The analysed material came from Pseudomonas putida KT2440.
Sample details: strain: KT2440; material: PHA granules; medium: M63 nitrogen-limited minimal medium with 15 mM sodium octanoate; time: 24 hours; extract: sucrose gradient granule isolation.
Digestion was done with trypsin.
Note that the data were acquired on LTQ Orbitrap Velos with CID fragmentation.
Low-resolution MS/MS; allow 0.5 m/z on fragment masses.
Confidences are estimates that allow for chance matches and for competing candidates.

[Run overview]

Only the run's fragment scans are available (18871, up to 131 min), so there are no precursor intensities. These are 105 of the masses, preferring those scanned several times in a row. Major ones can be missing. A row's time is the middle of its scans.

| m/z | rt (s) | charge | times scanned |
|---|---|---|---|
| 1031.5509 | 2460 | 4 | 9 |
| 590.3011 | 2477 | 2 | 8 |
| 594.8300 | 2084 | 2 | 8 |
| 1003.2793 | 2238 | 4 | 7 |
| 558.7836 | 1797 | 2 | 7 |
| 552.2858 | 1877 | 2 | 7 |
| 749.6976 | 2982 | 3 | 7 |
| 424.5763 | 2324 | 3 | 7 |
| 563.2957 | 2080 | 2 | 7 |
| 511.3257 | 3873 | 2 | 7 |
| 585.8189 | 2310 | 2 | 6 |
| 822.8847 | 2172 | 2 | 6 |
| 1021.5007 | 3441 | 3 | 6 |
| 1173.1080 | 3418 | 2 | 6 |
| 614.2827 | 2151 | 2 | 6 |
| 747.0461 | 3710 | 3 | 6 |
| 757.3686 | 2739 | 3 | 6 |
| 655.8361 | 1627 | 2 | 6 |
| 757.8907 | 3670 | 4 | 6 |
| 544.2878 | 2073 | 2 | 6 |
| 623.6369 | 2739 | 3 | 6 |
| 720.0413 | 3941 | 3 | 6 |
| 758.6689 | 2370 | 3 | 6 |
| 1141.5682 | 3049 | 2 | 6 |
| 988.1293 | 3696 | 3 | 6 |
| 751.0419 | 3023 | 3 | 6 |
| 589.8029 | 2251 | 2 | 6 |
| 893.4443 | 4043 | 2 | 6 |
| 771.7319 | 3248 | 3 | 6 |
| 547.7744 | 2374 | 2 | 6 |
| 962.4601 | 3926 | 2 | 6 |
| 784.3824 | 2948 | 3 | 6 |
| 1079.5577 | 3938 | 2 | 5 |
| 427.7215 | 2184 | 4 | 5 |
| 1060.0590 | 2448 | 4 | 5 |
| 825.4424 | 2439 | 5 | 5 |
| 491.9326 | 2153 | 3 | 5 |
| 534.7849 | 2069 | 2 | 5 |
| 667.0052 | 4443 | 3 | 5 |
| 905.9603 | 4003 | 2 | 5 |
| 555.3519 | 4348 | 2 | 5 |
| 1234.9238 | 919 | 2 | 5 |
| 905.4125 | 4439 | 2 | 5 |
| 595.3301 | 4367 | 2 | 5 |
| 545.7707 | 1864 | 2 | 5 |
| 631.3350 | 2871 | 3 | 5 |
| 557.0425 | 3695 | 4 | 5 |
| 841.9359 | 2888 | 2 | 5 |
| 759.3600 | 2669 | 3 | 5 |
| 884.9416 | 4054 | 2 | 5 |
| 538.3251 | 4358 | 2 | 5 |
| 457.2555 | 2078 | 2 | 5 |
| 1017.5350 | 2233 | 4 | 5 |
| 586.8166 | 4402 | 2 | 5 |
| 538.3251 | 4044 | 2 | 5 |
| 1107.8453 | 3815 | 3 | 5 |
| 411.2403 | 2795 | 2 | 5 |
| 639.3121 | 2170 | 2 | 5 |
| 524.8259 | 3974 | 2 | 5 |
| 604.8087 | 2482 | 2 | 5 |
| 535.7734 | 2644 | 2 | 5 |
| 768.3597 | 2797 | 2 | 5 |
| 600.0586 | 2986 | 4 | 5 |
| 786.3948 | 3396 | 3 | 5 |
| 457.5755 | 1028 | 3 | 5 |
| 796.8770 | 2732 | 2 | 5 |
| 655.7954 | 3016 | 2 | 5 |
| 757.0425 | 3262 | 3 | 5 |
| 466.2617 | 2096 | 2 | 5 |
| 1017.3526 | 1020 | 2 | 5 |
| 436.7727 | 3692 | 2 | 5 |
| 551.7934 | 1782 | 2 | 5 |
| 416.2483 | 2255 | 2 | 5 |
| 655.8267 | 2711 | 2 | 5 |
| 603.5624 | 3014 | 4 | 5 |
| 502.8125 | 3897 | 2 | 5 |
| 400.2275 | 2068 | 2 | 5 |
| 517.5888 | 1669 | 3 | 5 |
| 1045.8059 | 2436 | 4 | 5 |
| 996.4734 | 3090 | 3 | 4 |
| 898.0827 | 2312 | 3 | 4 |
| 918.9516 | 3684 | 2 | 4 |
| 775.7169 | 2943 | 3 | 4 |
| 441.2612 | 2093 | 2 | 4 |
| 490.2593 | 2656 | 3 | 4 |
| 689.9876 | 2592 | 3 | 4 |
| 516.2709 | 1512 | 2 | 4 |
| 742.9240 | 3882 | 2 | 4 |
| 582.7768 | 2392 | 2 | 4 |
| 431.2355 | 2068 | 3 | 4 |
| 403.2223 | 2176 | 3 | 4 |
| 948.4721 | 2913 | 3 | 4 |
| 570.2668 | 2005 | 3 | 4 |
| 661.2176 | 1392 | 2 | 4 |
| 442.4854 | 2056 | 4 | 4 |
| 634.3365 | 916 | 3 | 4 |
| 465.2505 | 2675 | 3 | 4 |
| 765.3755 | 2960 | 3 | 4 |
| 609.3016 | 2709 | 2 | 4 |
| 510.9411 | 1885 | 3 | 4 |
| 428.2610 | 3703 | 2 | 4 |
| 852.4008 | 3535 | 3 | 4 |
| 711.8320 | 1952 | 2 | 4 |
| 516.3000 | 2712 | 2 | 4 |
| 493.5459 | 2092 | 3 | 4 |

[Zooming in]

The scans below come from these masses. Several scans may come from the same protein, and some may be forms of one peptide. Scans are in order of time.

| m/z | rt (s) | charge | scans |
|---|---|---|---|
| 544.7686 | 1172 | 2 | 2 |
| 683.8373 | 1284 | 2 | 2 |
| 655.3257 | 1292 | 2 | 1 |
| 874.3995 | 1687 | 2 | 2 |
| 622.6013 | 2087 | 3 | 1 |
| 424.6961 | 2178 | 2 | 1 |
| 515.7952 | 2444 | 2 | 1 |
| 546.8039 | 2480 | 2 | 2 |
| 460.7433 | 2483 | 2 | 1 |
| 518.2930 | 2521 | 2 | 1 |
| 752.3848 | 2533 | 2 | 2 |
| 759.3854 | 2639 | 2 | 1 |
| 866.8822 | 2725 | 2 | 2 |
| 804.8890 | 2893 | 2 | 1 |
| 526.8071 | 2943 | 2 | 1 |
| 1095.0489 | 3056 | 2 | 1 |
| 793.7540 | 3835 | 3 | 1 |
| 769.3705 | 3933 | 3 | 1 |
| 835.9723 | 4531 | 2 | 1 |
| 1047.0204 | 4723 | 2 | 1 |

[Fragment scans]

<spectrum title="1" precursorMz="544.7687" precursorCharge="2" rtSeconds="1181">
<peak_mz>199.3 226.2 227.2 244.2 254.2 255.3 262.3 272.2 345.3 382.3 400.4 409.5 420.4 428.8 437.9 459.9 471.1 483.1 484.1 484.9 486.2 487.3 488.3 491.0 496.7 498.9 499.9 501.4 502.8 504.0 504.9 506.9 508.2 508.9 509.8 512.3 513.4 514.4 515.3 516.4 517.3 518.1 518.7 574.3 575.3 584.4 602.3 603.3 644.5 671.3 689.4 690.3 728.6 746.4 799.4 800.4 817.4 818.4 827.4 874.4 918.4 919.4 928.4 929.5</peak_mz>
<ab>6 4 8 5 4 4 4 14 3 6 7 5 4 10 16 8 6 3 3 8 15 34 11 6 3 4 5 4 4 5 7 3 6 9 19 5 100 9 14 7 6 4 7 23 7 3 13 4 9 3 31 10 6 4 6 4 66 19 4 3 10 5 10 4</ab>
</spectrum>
Best match: (cam)-LTQDSPGASR 85%
Labelled peaks: 262.3 [y2+], 487.3 [y5+], 574.3 [y6+], 689.4 [y7+], 817.4 [y8+], 918.4 [y9+], 459.9 [y9++], 272.2 [b2+], 515.3 [b4+], 602.3 [b5+], 827.4 [b8+], 254.2 [b2-H2O+], 382.3 [b3-H2O+], 584.4 [b5-H2O+], 488.3 [y5+ isotope], 575.3 [y6+ isotope], 603.3 [b5+ isotope], 690.3 [y7+ isotope], 818.4 [y8+ isotope], 919.4 [y9+ isotope]

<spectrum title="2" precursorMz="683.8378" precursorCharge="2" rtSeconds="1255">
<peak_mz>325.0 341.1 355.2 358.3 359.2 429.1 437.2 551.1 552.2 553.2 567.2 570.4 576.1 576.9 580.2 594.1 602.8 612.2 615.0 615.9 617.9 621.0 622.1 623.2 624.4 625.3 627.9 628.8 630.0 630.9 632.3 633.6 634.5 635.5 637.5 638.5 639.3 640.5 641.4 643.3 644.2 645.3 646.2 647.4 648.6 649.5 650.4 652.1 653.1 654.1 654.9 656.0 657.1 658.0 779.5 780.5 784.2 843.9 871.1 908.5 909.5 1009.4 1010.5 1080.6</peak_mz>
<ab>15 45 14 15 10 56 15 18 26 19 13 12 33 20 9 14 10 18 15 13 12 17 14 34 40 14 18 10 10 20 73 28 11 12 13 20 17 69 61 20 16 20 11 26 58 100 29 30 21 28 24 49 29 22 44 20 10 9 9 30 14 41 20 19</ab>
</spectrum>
Best match: TNAATEVGAH(cam)GGPK 70%
Labelled peaks: 552.2 [y5+], 623.2 [y6+], 779.5 [y8+], 908.5 [y9+], 1009.4 [y10+], 1080.6 [y11+], 576.1 [y12++], 358.3 [y4+ or b4+], 780.5 [y8+ isotope], 909.5 [y9+ isotope], 1010.5 [y10+ isotope]

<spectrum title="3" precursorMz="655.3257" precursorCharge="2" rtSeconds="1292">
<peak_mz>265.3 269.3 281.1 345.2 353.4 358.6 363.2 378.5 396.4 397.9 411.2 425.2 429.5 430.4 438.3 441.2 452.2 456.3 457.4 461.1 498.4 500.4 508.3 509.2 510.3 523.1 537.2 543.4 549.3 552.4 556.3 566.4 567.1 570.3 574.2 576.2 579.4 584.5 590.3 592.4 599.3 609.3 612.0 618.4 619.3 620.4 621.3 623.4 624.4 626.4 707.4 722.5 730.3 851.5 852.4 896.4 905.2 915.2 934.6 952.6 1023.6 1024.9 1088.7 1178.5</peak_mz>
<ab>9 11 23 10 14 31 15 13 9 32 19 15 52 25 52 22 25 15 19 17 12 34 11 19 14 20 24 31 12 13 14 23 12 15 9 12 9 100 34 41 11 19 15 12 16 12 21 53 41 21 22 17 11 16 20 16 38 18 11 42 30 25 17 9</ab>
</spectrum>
Best match: TNAATEVGAHGGPK 99%
Labelled peaks: 566.4 [y6+], 623.4 [y7+], 722.5 [y8+], 851.5 [y9+], 952.6 [y10+], 1023.6 [y11+], 269.3 [b3-H2O+], 570.3 [b6-H2O+], 358.6 [y4+ or b4+], 934.6 [b10-H2O+ or y10-H2O+]

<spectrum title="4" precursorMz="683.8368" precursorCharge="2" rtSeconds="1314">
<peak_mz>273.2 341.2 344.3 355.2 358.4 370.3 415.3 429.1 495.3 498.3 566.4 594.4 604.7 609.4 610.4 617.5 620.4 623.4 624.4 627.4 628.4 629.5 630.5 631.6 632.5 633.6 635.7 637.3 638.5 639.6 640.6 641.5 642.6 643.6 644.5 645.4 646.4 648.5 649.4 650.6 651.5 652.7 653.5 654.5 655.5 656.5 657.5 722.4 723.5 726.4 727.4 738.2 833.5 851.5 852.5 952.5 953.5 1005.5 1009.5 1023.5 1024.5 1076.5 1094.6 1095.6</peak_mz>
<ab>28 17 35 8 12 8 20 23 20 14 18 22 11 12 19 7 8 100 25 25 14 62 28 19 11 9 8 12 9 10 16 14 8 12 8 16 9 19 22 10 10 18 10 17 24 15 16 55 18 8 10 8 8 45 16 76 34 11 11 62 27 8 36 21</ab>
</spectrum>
Best match: (cam)-TNAATEVGAHGGPK 40%
Labelled peaks: 495.3 [y5+], 566.4 [y6+], 623.4 [y7+], 722.4 [y8+], 851.5 [y9+], 952.5 [y10+], 1023.5 [y11+], 1094.6 [y12+], 273.2 [b2+], 344.3 [b3+], 415.3 [b4+], 645.4 [b6+], 1009.5 [b10+], 341.2 [y4-NH3+], 833.5 [y9-H2O+], 1076.5 [y12-H2O+], 498.3 [b5-H2O+], 627.4 [b6-H2O+], 726.4 [b7-H2O+], 727.4 [b7-NH3+], 617.5 [a6+], 624.4 [y7+ isotope], 723.5 [y8+ isotope], 852.5 [y9+ isotope], 953.5 [y10+ isotope], 1024.5 [y11+ isotope], 1095.6 [y12+ isotope]

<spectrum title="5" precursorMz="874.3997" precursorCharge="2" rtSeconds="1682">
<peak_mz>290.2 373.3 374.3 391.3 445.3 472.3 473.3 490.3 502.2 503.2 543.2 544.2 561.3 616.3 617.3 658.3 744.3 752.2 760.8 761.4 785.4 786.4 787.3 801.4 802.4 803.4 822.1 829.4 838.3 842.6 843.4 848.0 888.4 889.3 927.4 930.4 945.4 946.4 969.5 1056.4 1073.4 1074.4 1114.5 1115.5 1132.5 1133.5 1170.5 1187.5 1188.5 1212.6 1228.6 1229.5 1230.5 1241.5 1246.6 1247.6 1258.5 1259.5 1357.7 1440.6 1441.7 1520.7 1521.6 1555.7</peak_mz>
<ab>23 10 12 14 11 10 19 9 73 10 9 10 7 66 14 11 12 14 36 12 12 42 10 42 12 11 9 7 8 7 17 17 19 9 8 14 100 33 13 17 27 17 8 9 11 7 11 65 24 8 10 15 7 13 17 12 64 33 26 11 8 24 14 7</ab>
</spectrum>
Best match: QVYVANQGSGQNPDDR 99%
Labelled peaks: 290.2 [y2+], 502.2 [y4+], 616.3 [y5+], 744.3 [y6+], 801.4 [y7+], 888.4 [y8+], 945.4 [y9+], 1073.4 [y10+], 1187.5 [y11+], 1258.5 [y12+], 1357.7 [y13+], 1520.7 [y14+], 760.8 [y14++], 391.3 [b3+], 490.3 [b4+], 561.3 [b5+], 803.4 [b7+], 1132.5 [b11+], 1246.6 [b12+], 927.4 [y9-H2O+], 1056.4 [y10-NH3+], 1170.5 [y11-NH3+], 1241.5 [y12-NH3+], 472.3 [b4-H2O+], 473.3 [b4-NH3+], 543.2 [b5-H2O+], 544.2 [b5-NH3+], 658.3 [b6-NH3+], 785.4 [b7-H2O+], 786.4 [b7-NH3+], 842.6 [b8-H2O+], 843.4 [b8-NH3+], 930.4 [b9-NH3+], 1114.5 [b11-H2O+], 1115.5 [b11-NH3+], 1228.6 [b12-H2O+], 1229.5 [b12-NH3+], 1440.6 [b14-H2O+], 1555.7 [b15-H2O+], 503.2 [y4+ isotope], 617.3 [y5+ isotope], 787.3 [b7-NH3+ isotope], 802.4 [y7+ isotope], 889.3 [y8+ isotope], 946.4 [y9+ isotope], 1074.4 [y10+ isotope], 1133.5 [b11+ isotope], 1188.5 [y11+ isotope], 1230.5 [b12-NH3+ isotope], 1247.6 [b12+ isotope], 1259.5 [y12+ isotope], 1521.6 [y14+ isotope]

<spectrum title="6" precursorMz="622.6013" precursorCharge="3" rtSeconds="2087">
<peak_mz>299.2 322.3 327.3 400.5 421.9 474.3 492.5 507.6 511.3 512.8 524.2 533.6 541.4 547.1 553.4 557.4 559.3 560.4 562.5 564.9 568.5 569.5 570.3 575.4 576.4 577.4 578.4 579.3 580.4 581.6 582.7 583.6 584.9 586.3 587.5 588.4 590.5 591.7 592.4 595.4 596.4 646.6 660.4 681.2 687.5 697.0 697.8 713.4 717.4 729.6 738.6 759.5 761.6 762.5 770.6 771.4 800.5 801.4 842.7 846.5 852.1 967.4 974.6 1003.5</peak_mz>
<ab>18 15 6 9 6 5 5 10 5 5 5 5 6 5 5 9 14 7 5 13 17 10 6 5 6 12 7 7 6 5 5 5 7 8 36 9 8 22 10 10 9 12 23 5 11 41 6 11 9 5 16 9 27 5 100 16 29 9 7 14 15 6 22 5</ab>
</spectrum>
Best match: YYM(ox)TYDNVSGDHSGLK 99%
Labelled peaks: 541.4 [y5+], 713.4 [y7+], 800.5 [y8+], 507.6 [y10++], 564.9 [y11++], 646.6 [y12++], 697.0 [y13++], 770.6 [y14++], 327.3 [b2+], 474.3 [b3+], 575.4 [b4+], 967.4 [b7+], 577.4 [b9++], 761.6 [y14-H2O++], 299.2 [a2+ or y3-H2O+], 568.5 [y15+++ or b9-H2O++], 801.4 [y8+ isotope]

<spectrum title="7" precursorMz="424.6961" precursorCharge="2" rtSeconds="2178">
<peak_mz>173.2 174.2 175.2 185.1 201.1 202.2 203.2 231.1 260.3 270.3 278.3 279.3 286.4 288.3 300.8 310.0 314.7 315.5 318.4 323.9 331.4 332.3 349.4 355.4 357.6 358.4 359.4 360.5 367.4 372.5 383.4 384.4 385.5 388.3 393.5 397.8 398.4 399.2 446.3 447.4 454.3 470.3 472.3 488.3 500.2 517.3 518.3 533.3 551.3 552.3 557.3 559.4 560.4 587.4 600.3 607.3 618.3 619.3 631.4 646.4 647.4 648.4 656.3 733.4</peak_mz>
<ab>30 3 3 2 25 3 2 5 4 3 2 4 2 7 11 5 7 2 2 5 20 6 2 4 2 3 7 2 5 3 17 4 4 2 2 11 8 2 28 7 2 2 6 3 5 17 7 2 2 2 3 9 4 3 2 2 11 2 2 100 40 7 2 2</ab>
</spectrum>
Best match: DDTWGVR 95%
Labelled peaks: 175.2 [y1+], 331.4 [y3+], 517.3 [y4+], 618.3 [y5+], 231.1 [b2+], 300.8 [y5-H2O++], 557.3 [b5-H2O+], 619.3 [y5+ isotope]

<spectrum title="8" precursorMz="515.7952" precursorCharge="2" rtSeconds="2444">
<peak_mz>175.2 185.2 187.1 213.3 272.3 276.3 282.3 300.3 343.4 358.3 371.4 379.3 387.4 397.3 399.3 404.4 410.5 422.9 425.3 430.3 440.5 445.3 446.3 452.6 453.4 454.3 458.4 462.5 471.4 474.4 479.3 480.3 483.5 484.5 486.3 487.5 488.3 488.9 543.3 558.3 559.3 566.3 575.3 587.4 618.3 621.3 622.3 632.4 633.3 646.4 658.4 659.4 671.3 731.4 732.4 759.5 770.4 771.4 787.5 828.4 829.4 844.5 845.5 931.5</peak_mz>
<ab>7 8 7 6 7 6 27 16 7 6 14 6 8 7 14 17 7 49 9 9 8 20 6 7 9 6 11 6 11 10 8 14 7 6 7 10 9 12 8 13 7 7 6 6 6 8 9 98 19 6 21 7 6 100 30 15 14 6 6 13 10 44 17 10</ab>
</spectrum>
Best match: VSIVDIQTR 50%; or VSIVDLQTR 50%
The I/L forms fit the peaks equally well.
Labelled peaks (top candidate): 175.2 [y1+], 276.3 [y2+], 404.4 [y3+], 632.4 [y5+], 731.4 [y6+], 844.5 [y7+], 422.9 [y7++], 931.5 [y8+], 187.1 [b2+], 300.3 [b3+], 399.3 [b4+], 387.4 [y3-NH3+], 282.3 [b3-H2O+], 272.3 [a3+], 633.3 [y5+ isotope], 732.4 [y6+ isotope], 845.5 [y7+ isotope]

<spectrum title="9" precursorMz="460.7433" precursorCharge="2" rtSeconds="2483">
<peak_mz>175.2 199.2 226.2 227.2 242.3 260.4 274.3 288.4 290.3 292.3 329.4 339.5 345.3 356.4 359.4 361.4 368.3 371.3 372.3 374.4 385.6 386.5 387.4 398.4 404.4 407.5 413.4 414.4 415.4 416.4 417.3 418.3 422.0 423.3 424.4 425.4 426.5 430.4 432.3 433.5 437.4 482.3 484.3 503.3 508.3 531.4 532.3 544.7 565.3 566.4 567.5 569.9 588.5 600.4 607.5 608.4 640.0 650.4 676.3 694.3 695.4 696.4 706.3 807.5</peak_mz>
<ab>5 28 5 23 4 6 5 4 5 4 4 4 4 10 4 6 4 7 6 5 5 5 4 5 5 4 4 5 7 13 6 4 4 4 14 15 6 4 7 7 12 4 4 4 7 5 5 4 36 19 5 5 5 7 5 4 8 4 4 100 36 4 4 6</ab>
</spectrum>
Best match: LLEGAFDR 99%
Labelled peaks: 175.2 [y1+], 290.3 [y2+], 437.4 [y3+], 508.3 [y4+], 565.3 [y5+], 694.3 [y6+], 807.5 [y7+], 227.2 [b2+], 356.4 [b3+], 413.4 [b4+], 484.3 [b5+], 676.3 [y6-H2O+], 199.2 [a2+], 695.4 [y6+ isotope]

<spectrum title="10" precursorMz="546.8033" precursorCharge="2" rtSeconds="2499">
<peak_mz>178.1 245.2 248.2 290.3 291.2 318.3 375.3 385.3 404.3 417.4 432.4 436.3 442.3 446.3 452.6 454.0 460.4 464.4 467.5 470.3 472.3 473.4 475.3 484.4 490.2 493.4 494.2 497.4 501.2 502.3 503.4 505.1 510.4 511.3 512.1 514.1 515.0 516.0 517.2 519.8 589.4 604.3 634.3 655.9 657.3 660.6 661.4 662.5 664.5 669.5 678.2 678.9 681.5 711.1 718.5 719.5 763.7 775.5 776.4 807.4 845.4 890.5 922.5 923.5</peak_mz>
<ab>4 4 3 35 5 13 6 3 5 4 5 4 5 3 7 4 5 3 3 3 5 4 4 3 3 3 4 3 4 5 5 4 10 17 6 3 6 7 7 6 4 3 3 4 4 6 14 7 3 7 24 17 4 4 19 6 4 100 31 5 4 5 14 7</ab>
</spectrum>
Best match: (cam)-LFGGGSLGVTK 70%
Labelled peaks: 248.2 [y2+], 604.3 [y6+], 661.4 [y7+], 718.5 [y8+], 775.5 [y9+], 922.5 [y10+], 318.3 [b2+], 375.3 [b3+], 432.4 [b4+], 845.4 [b9+], 290.3 [a2+], 662.5 [y7+ isotope], 719.5 [y8+ isotope], 776.4 [y9+ isotope], 923.5 [y10+ isotope]

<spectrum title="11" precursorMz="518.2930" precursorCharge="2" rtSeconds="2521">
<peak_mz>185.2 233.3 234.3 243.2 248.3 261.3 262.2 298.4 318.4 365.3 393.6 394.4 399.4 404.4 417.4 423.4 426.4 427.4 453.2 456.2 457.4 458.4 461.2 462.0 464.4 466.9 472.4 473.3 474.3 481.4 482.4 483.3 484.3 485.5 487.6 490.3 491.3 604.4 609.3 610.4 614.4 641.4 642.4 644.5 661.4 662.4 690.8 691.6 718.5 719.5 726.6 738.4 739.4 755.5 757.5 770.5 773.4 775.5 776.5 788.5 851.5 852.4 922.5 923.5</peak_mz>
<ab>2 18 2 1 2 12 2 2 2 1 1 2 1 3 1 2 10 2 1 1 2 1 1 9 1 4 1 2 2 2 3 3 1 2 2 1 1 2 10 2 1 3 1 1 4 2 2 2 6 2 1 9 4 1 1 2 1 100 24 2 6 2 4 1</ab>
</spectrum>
Best match: LFGGGSLGVTK 99%
Labelled peaks: 248.3 [y2+], 404.4 [y4+], 718.5 [y8+], 775.5 [y9+], 922.5 [y10+], 462.0 [y10++], 261.3 [b2+], 233.3 [a2+], 719.5 [y8+ isotope], 776.5 [y9+ isotope], 923.5 [y10+ isotope]

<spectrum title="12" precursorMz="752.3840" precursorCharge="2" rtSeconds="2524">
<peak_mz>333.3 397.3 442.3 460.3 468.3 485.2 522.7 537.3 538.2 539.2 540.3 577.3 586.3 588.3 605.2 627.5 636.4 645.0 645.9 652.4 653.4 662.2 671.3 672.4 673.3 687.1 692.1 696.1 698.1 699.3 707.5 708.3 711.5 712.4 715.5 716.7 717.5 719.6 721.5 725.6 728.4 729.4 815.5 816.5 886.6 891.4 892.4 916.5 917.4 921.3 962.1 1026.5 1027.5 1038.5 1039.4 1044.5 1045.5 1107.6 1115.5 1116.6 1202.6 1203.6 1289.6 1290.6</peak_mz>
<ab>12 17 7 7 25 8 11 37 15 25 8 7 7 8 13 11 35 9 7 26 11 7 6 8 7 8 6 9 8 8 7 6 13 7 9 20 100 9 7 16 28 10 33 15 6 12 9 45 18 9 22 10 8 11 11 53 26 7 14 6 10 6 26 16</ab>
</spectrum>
Best match: LTSSAQTYLAASYK 99%
Labelled peaks: 397.3 [y3+], 468.3 [y4+], 539.2 [y5+], 652.4 [y6+], 815.5 [y7+], 916.5 [y8+], 1044.5 [y9+], 522.7 [y9++], 1115.5 [y10+], 1202.6 [y11+], 1289.6 [y12+], 696.1 [y13++], 460.3 [b5+], 588.3 [b6+], 1107.6 [b11+], 1026.5 [y9-H2O+], 636.4 [y12-H2O++], 442.3 [b5-H2O+], 671.3 [b7-H2O+], 672.4 [b7-NH3+], 540.3 [y5+ isotope], 653.4 [y6+ isotope], 816.5 [y7+ isotope], 917.4 [y8+ isotope], 1045.5 [y9+ isotope], 1116.6 [y10+ isotope], 1203.6 [y11+ isotope], 1290.6 [y12+ isotope]

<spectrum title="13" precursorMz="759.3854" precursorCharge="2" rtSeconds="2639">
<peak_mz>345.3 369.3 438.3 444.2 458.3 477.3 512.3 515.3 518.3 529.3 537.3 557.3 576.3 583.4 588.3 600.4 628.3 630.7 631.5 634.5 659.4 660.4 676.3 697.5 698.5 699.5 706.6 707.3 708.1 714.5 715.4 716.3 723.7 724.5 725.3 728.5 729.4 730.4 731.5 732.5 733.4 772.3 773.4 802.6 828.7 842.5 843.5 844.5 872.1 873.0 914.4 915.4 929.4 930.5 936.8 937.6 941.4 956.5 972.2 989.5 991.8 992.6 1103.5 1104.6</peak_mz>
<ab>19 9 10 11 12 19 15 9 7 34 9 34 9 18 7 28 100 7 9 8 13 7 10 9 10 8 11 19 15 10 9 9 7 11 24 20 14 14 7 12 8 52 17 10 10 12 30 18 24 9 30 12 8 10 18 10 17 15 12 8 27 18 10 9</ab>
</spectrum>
Best match: NTAQNFNPLAATAGK 90%
Labelled peaks: 518.3 [y6+], 631.5 [y7+], 728.5 [y8+], 842.5 [y9+], 989.5 [y10+], 1103.5 [y11+], 529.3 [b5+], 676.3 [b6+], 512.3 [b5-NH3+], 659.4 [b6-NH3+], 772.3 [b7-H2O+], 660.4 [b6-NH3+ isotope], 773.4 [b7-H2O+ isotope]

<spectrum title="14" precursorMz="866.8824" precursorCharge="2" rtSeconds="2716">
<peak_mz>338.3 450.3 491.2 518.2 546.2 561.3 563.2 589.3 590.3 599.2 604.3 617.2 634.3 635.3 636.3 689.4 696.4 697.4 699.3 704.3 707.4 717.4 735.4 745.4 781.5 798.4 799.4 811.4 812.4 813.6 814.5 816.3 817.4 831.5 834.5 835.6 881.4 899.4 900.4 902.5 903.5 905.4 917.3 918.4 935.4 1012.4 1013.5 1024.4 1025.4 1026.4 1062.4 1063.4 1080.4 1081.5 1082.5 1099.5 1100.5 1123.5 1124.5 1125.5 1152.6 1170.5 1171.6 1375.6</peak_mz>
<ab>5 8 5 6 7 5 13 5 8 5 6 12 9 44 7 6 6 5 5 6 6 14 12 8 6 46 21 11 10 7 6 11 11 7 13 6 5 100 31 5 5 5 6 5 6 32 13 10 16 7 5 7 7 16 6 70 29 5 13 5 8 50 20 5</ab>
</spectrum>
Best match: ADDNFASLTYGQTSDK 99%
Labelled peaks: 635.3 [y6+], 798.4 [y7+], 899.4 [y8+], 1012.4 [y9+], 1099.5 [y10+], 1170.5 [y11+], 831.5 [y15++], 563.2 [b5+], 634.3 [b6+], 834.5 [b8+], 935.4 [b9+], 561.3 [y5-NH3+], 881.4 [y8-H2O+], 1152.6 [y11-H2O+], 546.2 [b5-NH3+], 617.2 [b6-NH3+], 704.3 [b7-NH3+], 816.3 [b8-H2O+], 817.4 [b8-NH3+], 917.3 [b9-H2O+], 1080.4 [b10-H2O+], 1081.5 [b10-NH3+], 636.3 [y6+ isotope], 799.4 [y7+ isotope], 835.6 [b8+ isotope], 900.4 [y8+ isotope], 1013.5 [y9+ isotope], 1100.5 [y10+ isotope], 1171.6 [y11+ isotope]

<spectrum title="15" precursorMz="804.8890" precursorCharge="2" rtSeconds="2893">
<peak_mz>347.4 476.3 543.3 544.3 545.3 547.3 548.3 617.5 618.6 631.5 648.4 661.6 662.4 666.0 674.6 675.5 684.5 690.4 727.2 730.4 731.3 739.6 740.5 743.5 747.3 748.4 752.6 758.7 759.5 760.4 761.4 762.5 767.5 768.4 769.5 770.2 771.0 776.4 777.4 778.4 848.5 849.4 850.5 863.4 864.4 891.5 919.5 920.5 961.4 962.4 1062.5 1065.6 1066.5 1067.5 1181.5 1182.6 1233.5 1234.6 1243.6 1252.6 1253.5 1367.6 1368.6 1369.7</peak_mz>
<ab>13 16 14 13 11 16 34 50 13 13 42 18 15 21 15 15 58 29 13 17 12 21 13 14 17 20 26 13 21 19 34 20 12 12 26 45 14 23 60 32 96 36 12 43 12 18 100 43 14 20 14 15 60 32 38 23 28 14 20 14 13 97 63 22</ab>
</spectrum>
Best match: IQDADFAAETAELSK 99%
Labelled peaks: 347.4 [y3+], 476.3 [y4+], 547.3 [y5+], 648.4 [y6+], 777.4 [y7+], 848.5 [y8+], 919.5 [y9+], 1066.5 [y10+], 1181.5 [y11+], 1252.6 [y12+], 1367.6 [y13+], 684.5 [y13++], 748.4 [y14++], 543.3 [b5+], 690.4 [b6+], 761.4 [b7+], 961.4 [b9+], 1062.5 [b10+], 762.5 [b7+ isotope], 778.4 [y7+ isotope], 849.4 [y8+ isotope], 920.5 [y9+ isotope], 1067.5 [y10+ isotope], 1182.6 [y11+ isotope], 1253.5 [y12+ isotope], 1368.6 [y13+ isotope]

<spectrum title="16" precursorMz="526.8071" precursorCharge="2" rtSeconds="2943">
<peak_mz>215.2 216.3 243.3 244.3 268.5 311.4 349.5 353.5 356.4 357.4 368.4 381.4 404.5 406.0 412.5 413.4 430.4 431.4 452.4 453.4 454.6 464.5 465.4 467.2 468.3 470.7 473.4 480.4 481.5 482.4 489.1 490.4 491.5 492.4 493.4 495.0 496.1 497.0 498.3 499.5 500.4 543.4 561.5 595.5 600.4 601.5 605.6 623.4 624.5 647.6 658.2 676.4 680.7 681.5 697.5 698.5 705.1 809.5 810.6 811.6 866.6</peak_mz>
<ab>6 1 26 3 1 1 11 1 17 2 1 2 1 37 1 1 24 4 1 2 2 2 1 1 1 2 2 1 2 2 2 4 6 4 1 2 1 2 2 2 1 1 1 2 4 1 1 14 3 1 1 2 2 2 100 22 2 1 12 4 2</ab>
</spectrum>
Best match: IELPGIPTGR 99%
Labelled peaks: 430.4 [y4+], 600.4 [y6+], 697.5 [y7+], 349.5 [y7++], 810.6 [y8+], 406.0 [y8++], 243.3 [b2+], 356.4 [b3+], 623.4 [b6+], 357.4 [b3+ isotope], 431.4 [y4+ isotope], 601.5 [y6+ isotope], 624.5 [b6+ isotope], 698.5 [y7+ isotope], 811.6 [y8+ isotope]

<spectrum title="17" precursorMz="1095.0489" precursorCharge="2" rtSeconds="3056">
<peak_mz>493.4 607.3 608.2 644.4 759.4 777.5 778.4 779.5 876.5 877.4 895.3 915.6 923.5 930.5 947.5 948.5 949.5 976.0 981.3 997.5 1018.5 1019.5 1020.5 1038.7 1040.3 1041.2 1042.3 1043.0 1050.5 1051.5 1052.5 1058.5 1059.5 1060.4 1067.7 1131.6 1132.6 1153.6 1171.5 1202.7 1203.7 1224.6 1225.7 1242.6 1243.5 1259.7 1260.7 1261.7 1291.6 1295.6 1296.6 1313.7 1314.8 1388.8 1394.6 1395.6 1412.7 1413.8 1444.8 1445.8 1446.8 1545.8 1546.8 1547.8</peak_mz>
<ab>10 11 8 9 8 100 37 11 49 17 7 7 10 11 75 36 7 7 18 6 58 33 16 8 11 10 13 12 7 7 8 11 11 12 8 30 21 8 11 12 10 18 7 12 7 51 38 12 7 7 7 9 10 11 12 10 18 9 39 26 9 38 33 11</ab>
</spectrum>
Best match: LDN(deam)GSGVTGQGALAAVGLNSGTTK 95%
Labelled peaks: 493.4 [y5+], 607.3 [y6+], 777.5 [y8+], 876.5 [y9+], 947.5 [y10+], 1018.5 [y11+], 1131.6 [y12+], 1202.7 [y13+], 1259.7 [y14+], 1444.8 [y16+], 1545.8 [y17+], 923.5 [y21++], 1038.7 [y23++], 1058.5 [b12+], 1171.5 [b13+], 1242.6 [b14+], 1313.7 [b15+], 1412.7 [b16+], 759.4 [y8-H2O+], 1153.6 [b13-H2O+], 1224.6 [b14-H2O+], 1295.6 [b15-H2O+], 930.5 [b10+ or y10-NH3+], 778.4 [y8+ isotope], 877.4 [y9+ isotope], 948.5 [y10+ isotope], 1019.5 [y11+ isotope], 1132.6 [y12+ isotope], 1203.7 [y13+ isotope], 1243.5 [b14+ isotope], 1260.7 [y14+ isotope], 1413.8 [b16+ isotope], 1445.8 [y16+ isotope], 1546.8 [y17+ isotope]

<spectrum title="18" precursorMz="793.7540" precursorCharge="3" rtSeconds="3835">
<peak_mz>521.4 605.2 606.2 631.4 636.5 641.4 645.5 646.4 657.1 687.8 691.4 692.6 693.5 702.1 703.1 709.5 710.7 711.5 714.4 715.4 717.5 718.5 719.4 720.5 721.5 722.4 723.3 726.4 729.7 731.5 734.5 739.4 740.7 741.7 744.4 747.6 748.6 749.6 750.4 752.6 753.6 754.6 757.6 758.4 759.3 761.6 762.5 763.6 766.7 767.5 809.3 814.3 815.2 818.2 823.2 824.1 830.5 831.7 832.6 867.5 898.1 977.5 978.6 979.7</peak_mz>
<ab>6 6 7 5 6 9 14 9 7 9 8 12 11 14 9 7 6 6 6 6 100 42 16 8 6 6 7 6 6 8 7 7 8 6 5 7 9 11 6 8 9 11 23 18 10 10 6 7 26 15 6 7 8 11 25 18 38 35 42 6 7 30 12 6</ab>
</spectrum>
Best match: LRQENLLGSYDLFLPVGDTTK 90%
Labelled peaks: 521.4 [y5+], 717.5 [y7+], 830.5 [y8+], 977.5 [y9+], 641.4 [b5+], 754.6 [b6+], 867.5 [b7+], 645.5 [b11++], 702.1 [b12++], 766.7 [b13-H2O++], 823.2 [b14-H2O++], 718.5 [y7+ isotope], 978.6 [y9+ isotope]

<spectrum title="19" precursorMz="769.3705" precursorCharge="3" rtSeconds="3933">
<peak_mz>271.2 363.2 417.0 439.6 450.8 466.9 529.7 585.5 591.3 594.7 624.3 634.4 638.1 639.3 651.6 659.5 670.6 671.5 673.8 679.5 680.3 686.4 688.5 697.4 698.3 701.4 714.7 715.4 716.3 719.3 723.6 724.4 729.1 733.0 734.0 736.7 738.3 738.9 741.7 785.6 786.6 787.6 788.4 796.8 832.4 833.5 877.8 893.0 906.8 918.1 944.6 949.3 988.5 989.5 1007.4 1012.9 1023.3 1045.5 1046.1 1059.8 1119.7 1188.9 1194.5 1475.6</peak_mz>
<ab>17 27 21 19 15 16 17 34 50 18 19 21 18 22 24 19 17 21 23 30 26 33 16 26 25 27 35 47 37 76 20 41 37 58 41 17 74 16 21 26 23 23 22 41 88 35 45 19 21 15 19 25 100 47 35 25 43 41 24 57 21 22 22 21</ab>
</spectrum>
Best match: DTDYGYAYGLQAGVIQDITDK 90%
Labelled peaks: 363.2 [y3+], 591.3 [y5+], 719.3 [y6+], 832.4 [y7+], 417.0 [y7++], 988.5 [y9+], 594.7 [y11++], 796.8 [y15++], 877.8 [y16++], 906.8 [y17++], 1045.5 [y19++], 715.4 [b6+], 949.3 [b8+], 624.3 [b11++], 688.5 [b13++], 738.3 [b14++], 1023.3 [b19++], 701.4 [y6-H2O+], 787.6 [y15-H2O++], 729.1 [b14-H2O++], 785.6 [b15-H2O++], 679.5 [y13++ or b13-H2O++], 833.5 [y7+ isotope], 989.5 [y9+ isotope]

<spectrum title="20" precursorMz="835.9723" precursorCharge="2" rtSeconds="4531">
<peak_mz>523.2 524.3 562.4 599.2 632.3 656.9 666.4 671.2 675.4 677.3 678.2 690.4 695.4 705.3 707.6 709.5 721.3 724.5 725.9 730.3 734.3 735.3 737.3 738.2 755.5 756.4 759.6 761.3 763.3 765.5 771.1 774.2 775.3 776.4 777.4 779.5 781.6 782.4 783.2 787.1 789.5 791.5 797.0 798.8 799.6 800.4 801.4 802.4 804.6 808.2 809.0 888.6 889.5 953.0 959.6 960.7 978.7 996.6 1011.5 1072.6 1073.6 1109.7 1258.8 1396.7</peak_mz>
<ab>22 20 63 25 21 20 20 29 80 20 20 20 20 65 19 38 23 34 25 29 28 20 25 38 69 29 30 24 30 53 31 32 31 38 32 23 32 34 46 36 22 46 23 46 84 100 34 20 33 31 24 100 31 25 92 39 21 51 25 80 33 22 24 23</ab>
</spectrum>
Best match: ELVASVIANVITNATR 99%
Labelled peaks: 562.4 [y5+], 675.4 [y6+], 888.6 [y8+], 959.6 [y9+], 1072.6 [y10+], 1258.8 [y12+], 599.2 [b6+], 996.6 [b10+], 1109.7 [b11+], 765.5 [b8-H2O+], 978.7 [b10-H2O+], 889.5 [y8+ isotope], 960.7 [y9+ isotope], 1073.6 [y10+ isotope]

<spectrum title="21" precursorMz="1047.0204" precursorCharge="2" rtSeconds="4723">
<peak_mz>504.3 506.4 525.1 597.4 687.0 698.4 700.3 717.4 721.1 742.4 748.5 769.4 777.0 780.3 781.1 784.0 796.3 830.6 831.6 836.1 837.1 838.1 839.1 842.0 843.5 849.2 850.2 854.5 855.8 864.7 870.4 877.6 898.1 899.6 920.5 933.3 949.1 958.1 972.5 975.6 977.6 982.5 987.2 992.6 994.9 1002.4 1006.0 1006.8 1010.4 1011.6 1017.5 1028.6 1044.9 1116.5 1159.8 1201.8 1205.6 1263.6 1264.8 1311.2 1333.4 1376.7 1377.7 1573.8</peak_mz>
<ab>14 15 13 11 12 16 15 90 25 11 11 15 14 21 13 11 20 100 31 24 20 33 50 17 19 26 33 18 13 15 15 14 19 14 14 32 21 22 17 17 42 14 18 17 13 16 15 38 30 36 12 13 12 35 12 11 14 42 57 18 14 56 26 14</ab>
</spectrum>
Compared with scan 18, the neutral mass is about 286.21 Da lighter. Shared peaks include scan 18's y7+, y8+ and y9+.
Best match: (pyro)-QENLLGSYDLFLPVGDTTK 90%
Labelled peaks: 717.4 [y7+], 830.6 [y8+], 977.6 [y9+], 1205.6 [y11+], 1116.5 [b10+], 1263.6 [b11+], 1376.7 [b12+], 870.4 [b8-H2O+], 831.6 [y8+ isotope], 1377.7 [b12+ isotope]

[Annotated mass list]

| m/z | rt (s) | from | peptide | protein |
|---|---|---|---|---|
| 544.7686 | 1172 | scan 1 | (cam)-LTQDSPGASR | oprH |
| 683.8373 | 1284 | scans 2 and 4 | TNAATEVGAH(cam)GGPK (uncertain) | oprH, if the peptide is right |
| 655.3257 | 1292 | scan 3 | TNAATEVGAHGGPK | oprH |
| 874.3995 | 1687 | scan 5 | QVYVANQGSGQNPDDR | Beta-propeller fold lactonase family protein (Q88BZ1) |
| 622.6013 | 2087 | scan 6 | YYM(ox)TYDNVSGDHSGLK | oprH |
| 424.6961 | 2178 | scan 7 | DDTWGVR | oprH |
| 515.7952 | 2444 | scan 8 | VSIVDIQTR (I or L uncertain) | Beta-propeller fold lactonase family protein (Q88BZ1) |
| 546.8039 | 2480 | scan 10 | (cam)-LFGGGSLGVTK (uncertain) | oprH, if the peptide is right |
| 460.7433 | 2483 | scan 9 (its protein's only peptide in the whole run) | LLEGAFDR | SGNH/GDSL hydrolase family protein (Q88KA3) (rests on one peptide) |
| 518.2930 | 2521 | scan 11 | LFGGGSLGVTK | oprH |
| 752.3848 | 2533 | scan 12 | LTSSAQTYLAASYK | oprH |
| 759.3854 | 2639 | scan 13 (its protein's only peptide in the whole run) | NTAQNFNPLAATAGK | atoA (rests on one peptide) |
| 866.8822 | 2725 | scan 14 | ADDNFASLTYGQTSDK | oprH |
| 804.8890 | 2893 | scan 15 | IQDADFAAETAELSK | fliC |
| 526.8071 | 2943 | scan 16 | IELPGIPTGR | Beta-propeller fold lactonase family protein (Q88BZ1) |
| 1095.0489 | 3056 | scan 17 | LDN(deam)GSGVTGQGALAAVGLNSGTTK | fliC |
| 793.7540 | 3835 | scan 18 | LRQENLLGSYDLFLPVGDTTK | oprH |
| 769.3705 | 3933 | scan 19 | DTDYGYAYGLQAGVIQDITDK | oprH |
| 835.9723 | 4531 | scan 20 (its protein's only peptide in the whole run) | ELVASVIANVITNATR | histidine kinase (Q88PS9) (rests on one peptide) |
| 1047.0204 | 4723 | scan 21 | (pyro)-QENLLGSYDLFLPVGDTTK | oprH |

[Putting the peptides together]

- Scans 1, 3, 6, 7, 11, 12, 14, 18, 19 and 21: 10 peptides of Outer membrane protein H1 (oprH, Q88NM2). These scans cover residues 24-39, 62-68, 78-156, 168-181 and 187-200 of its 201 residues. Scans 2, 4 and 10 may belong here too.
- Scans 5, 8 and 16: 3 peptides of Beta-propeller fold lactonase family protein (PP_5392, Q88BZ1). These scans cover residues 145-154 and 251-275 of its 340 residues.
- Scans 15 and 17: 2 peptides of Flagellin (fliC, Q88ES5). These scans cover residues 472-495 and 646-660 of its 687 residues.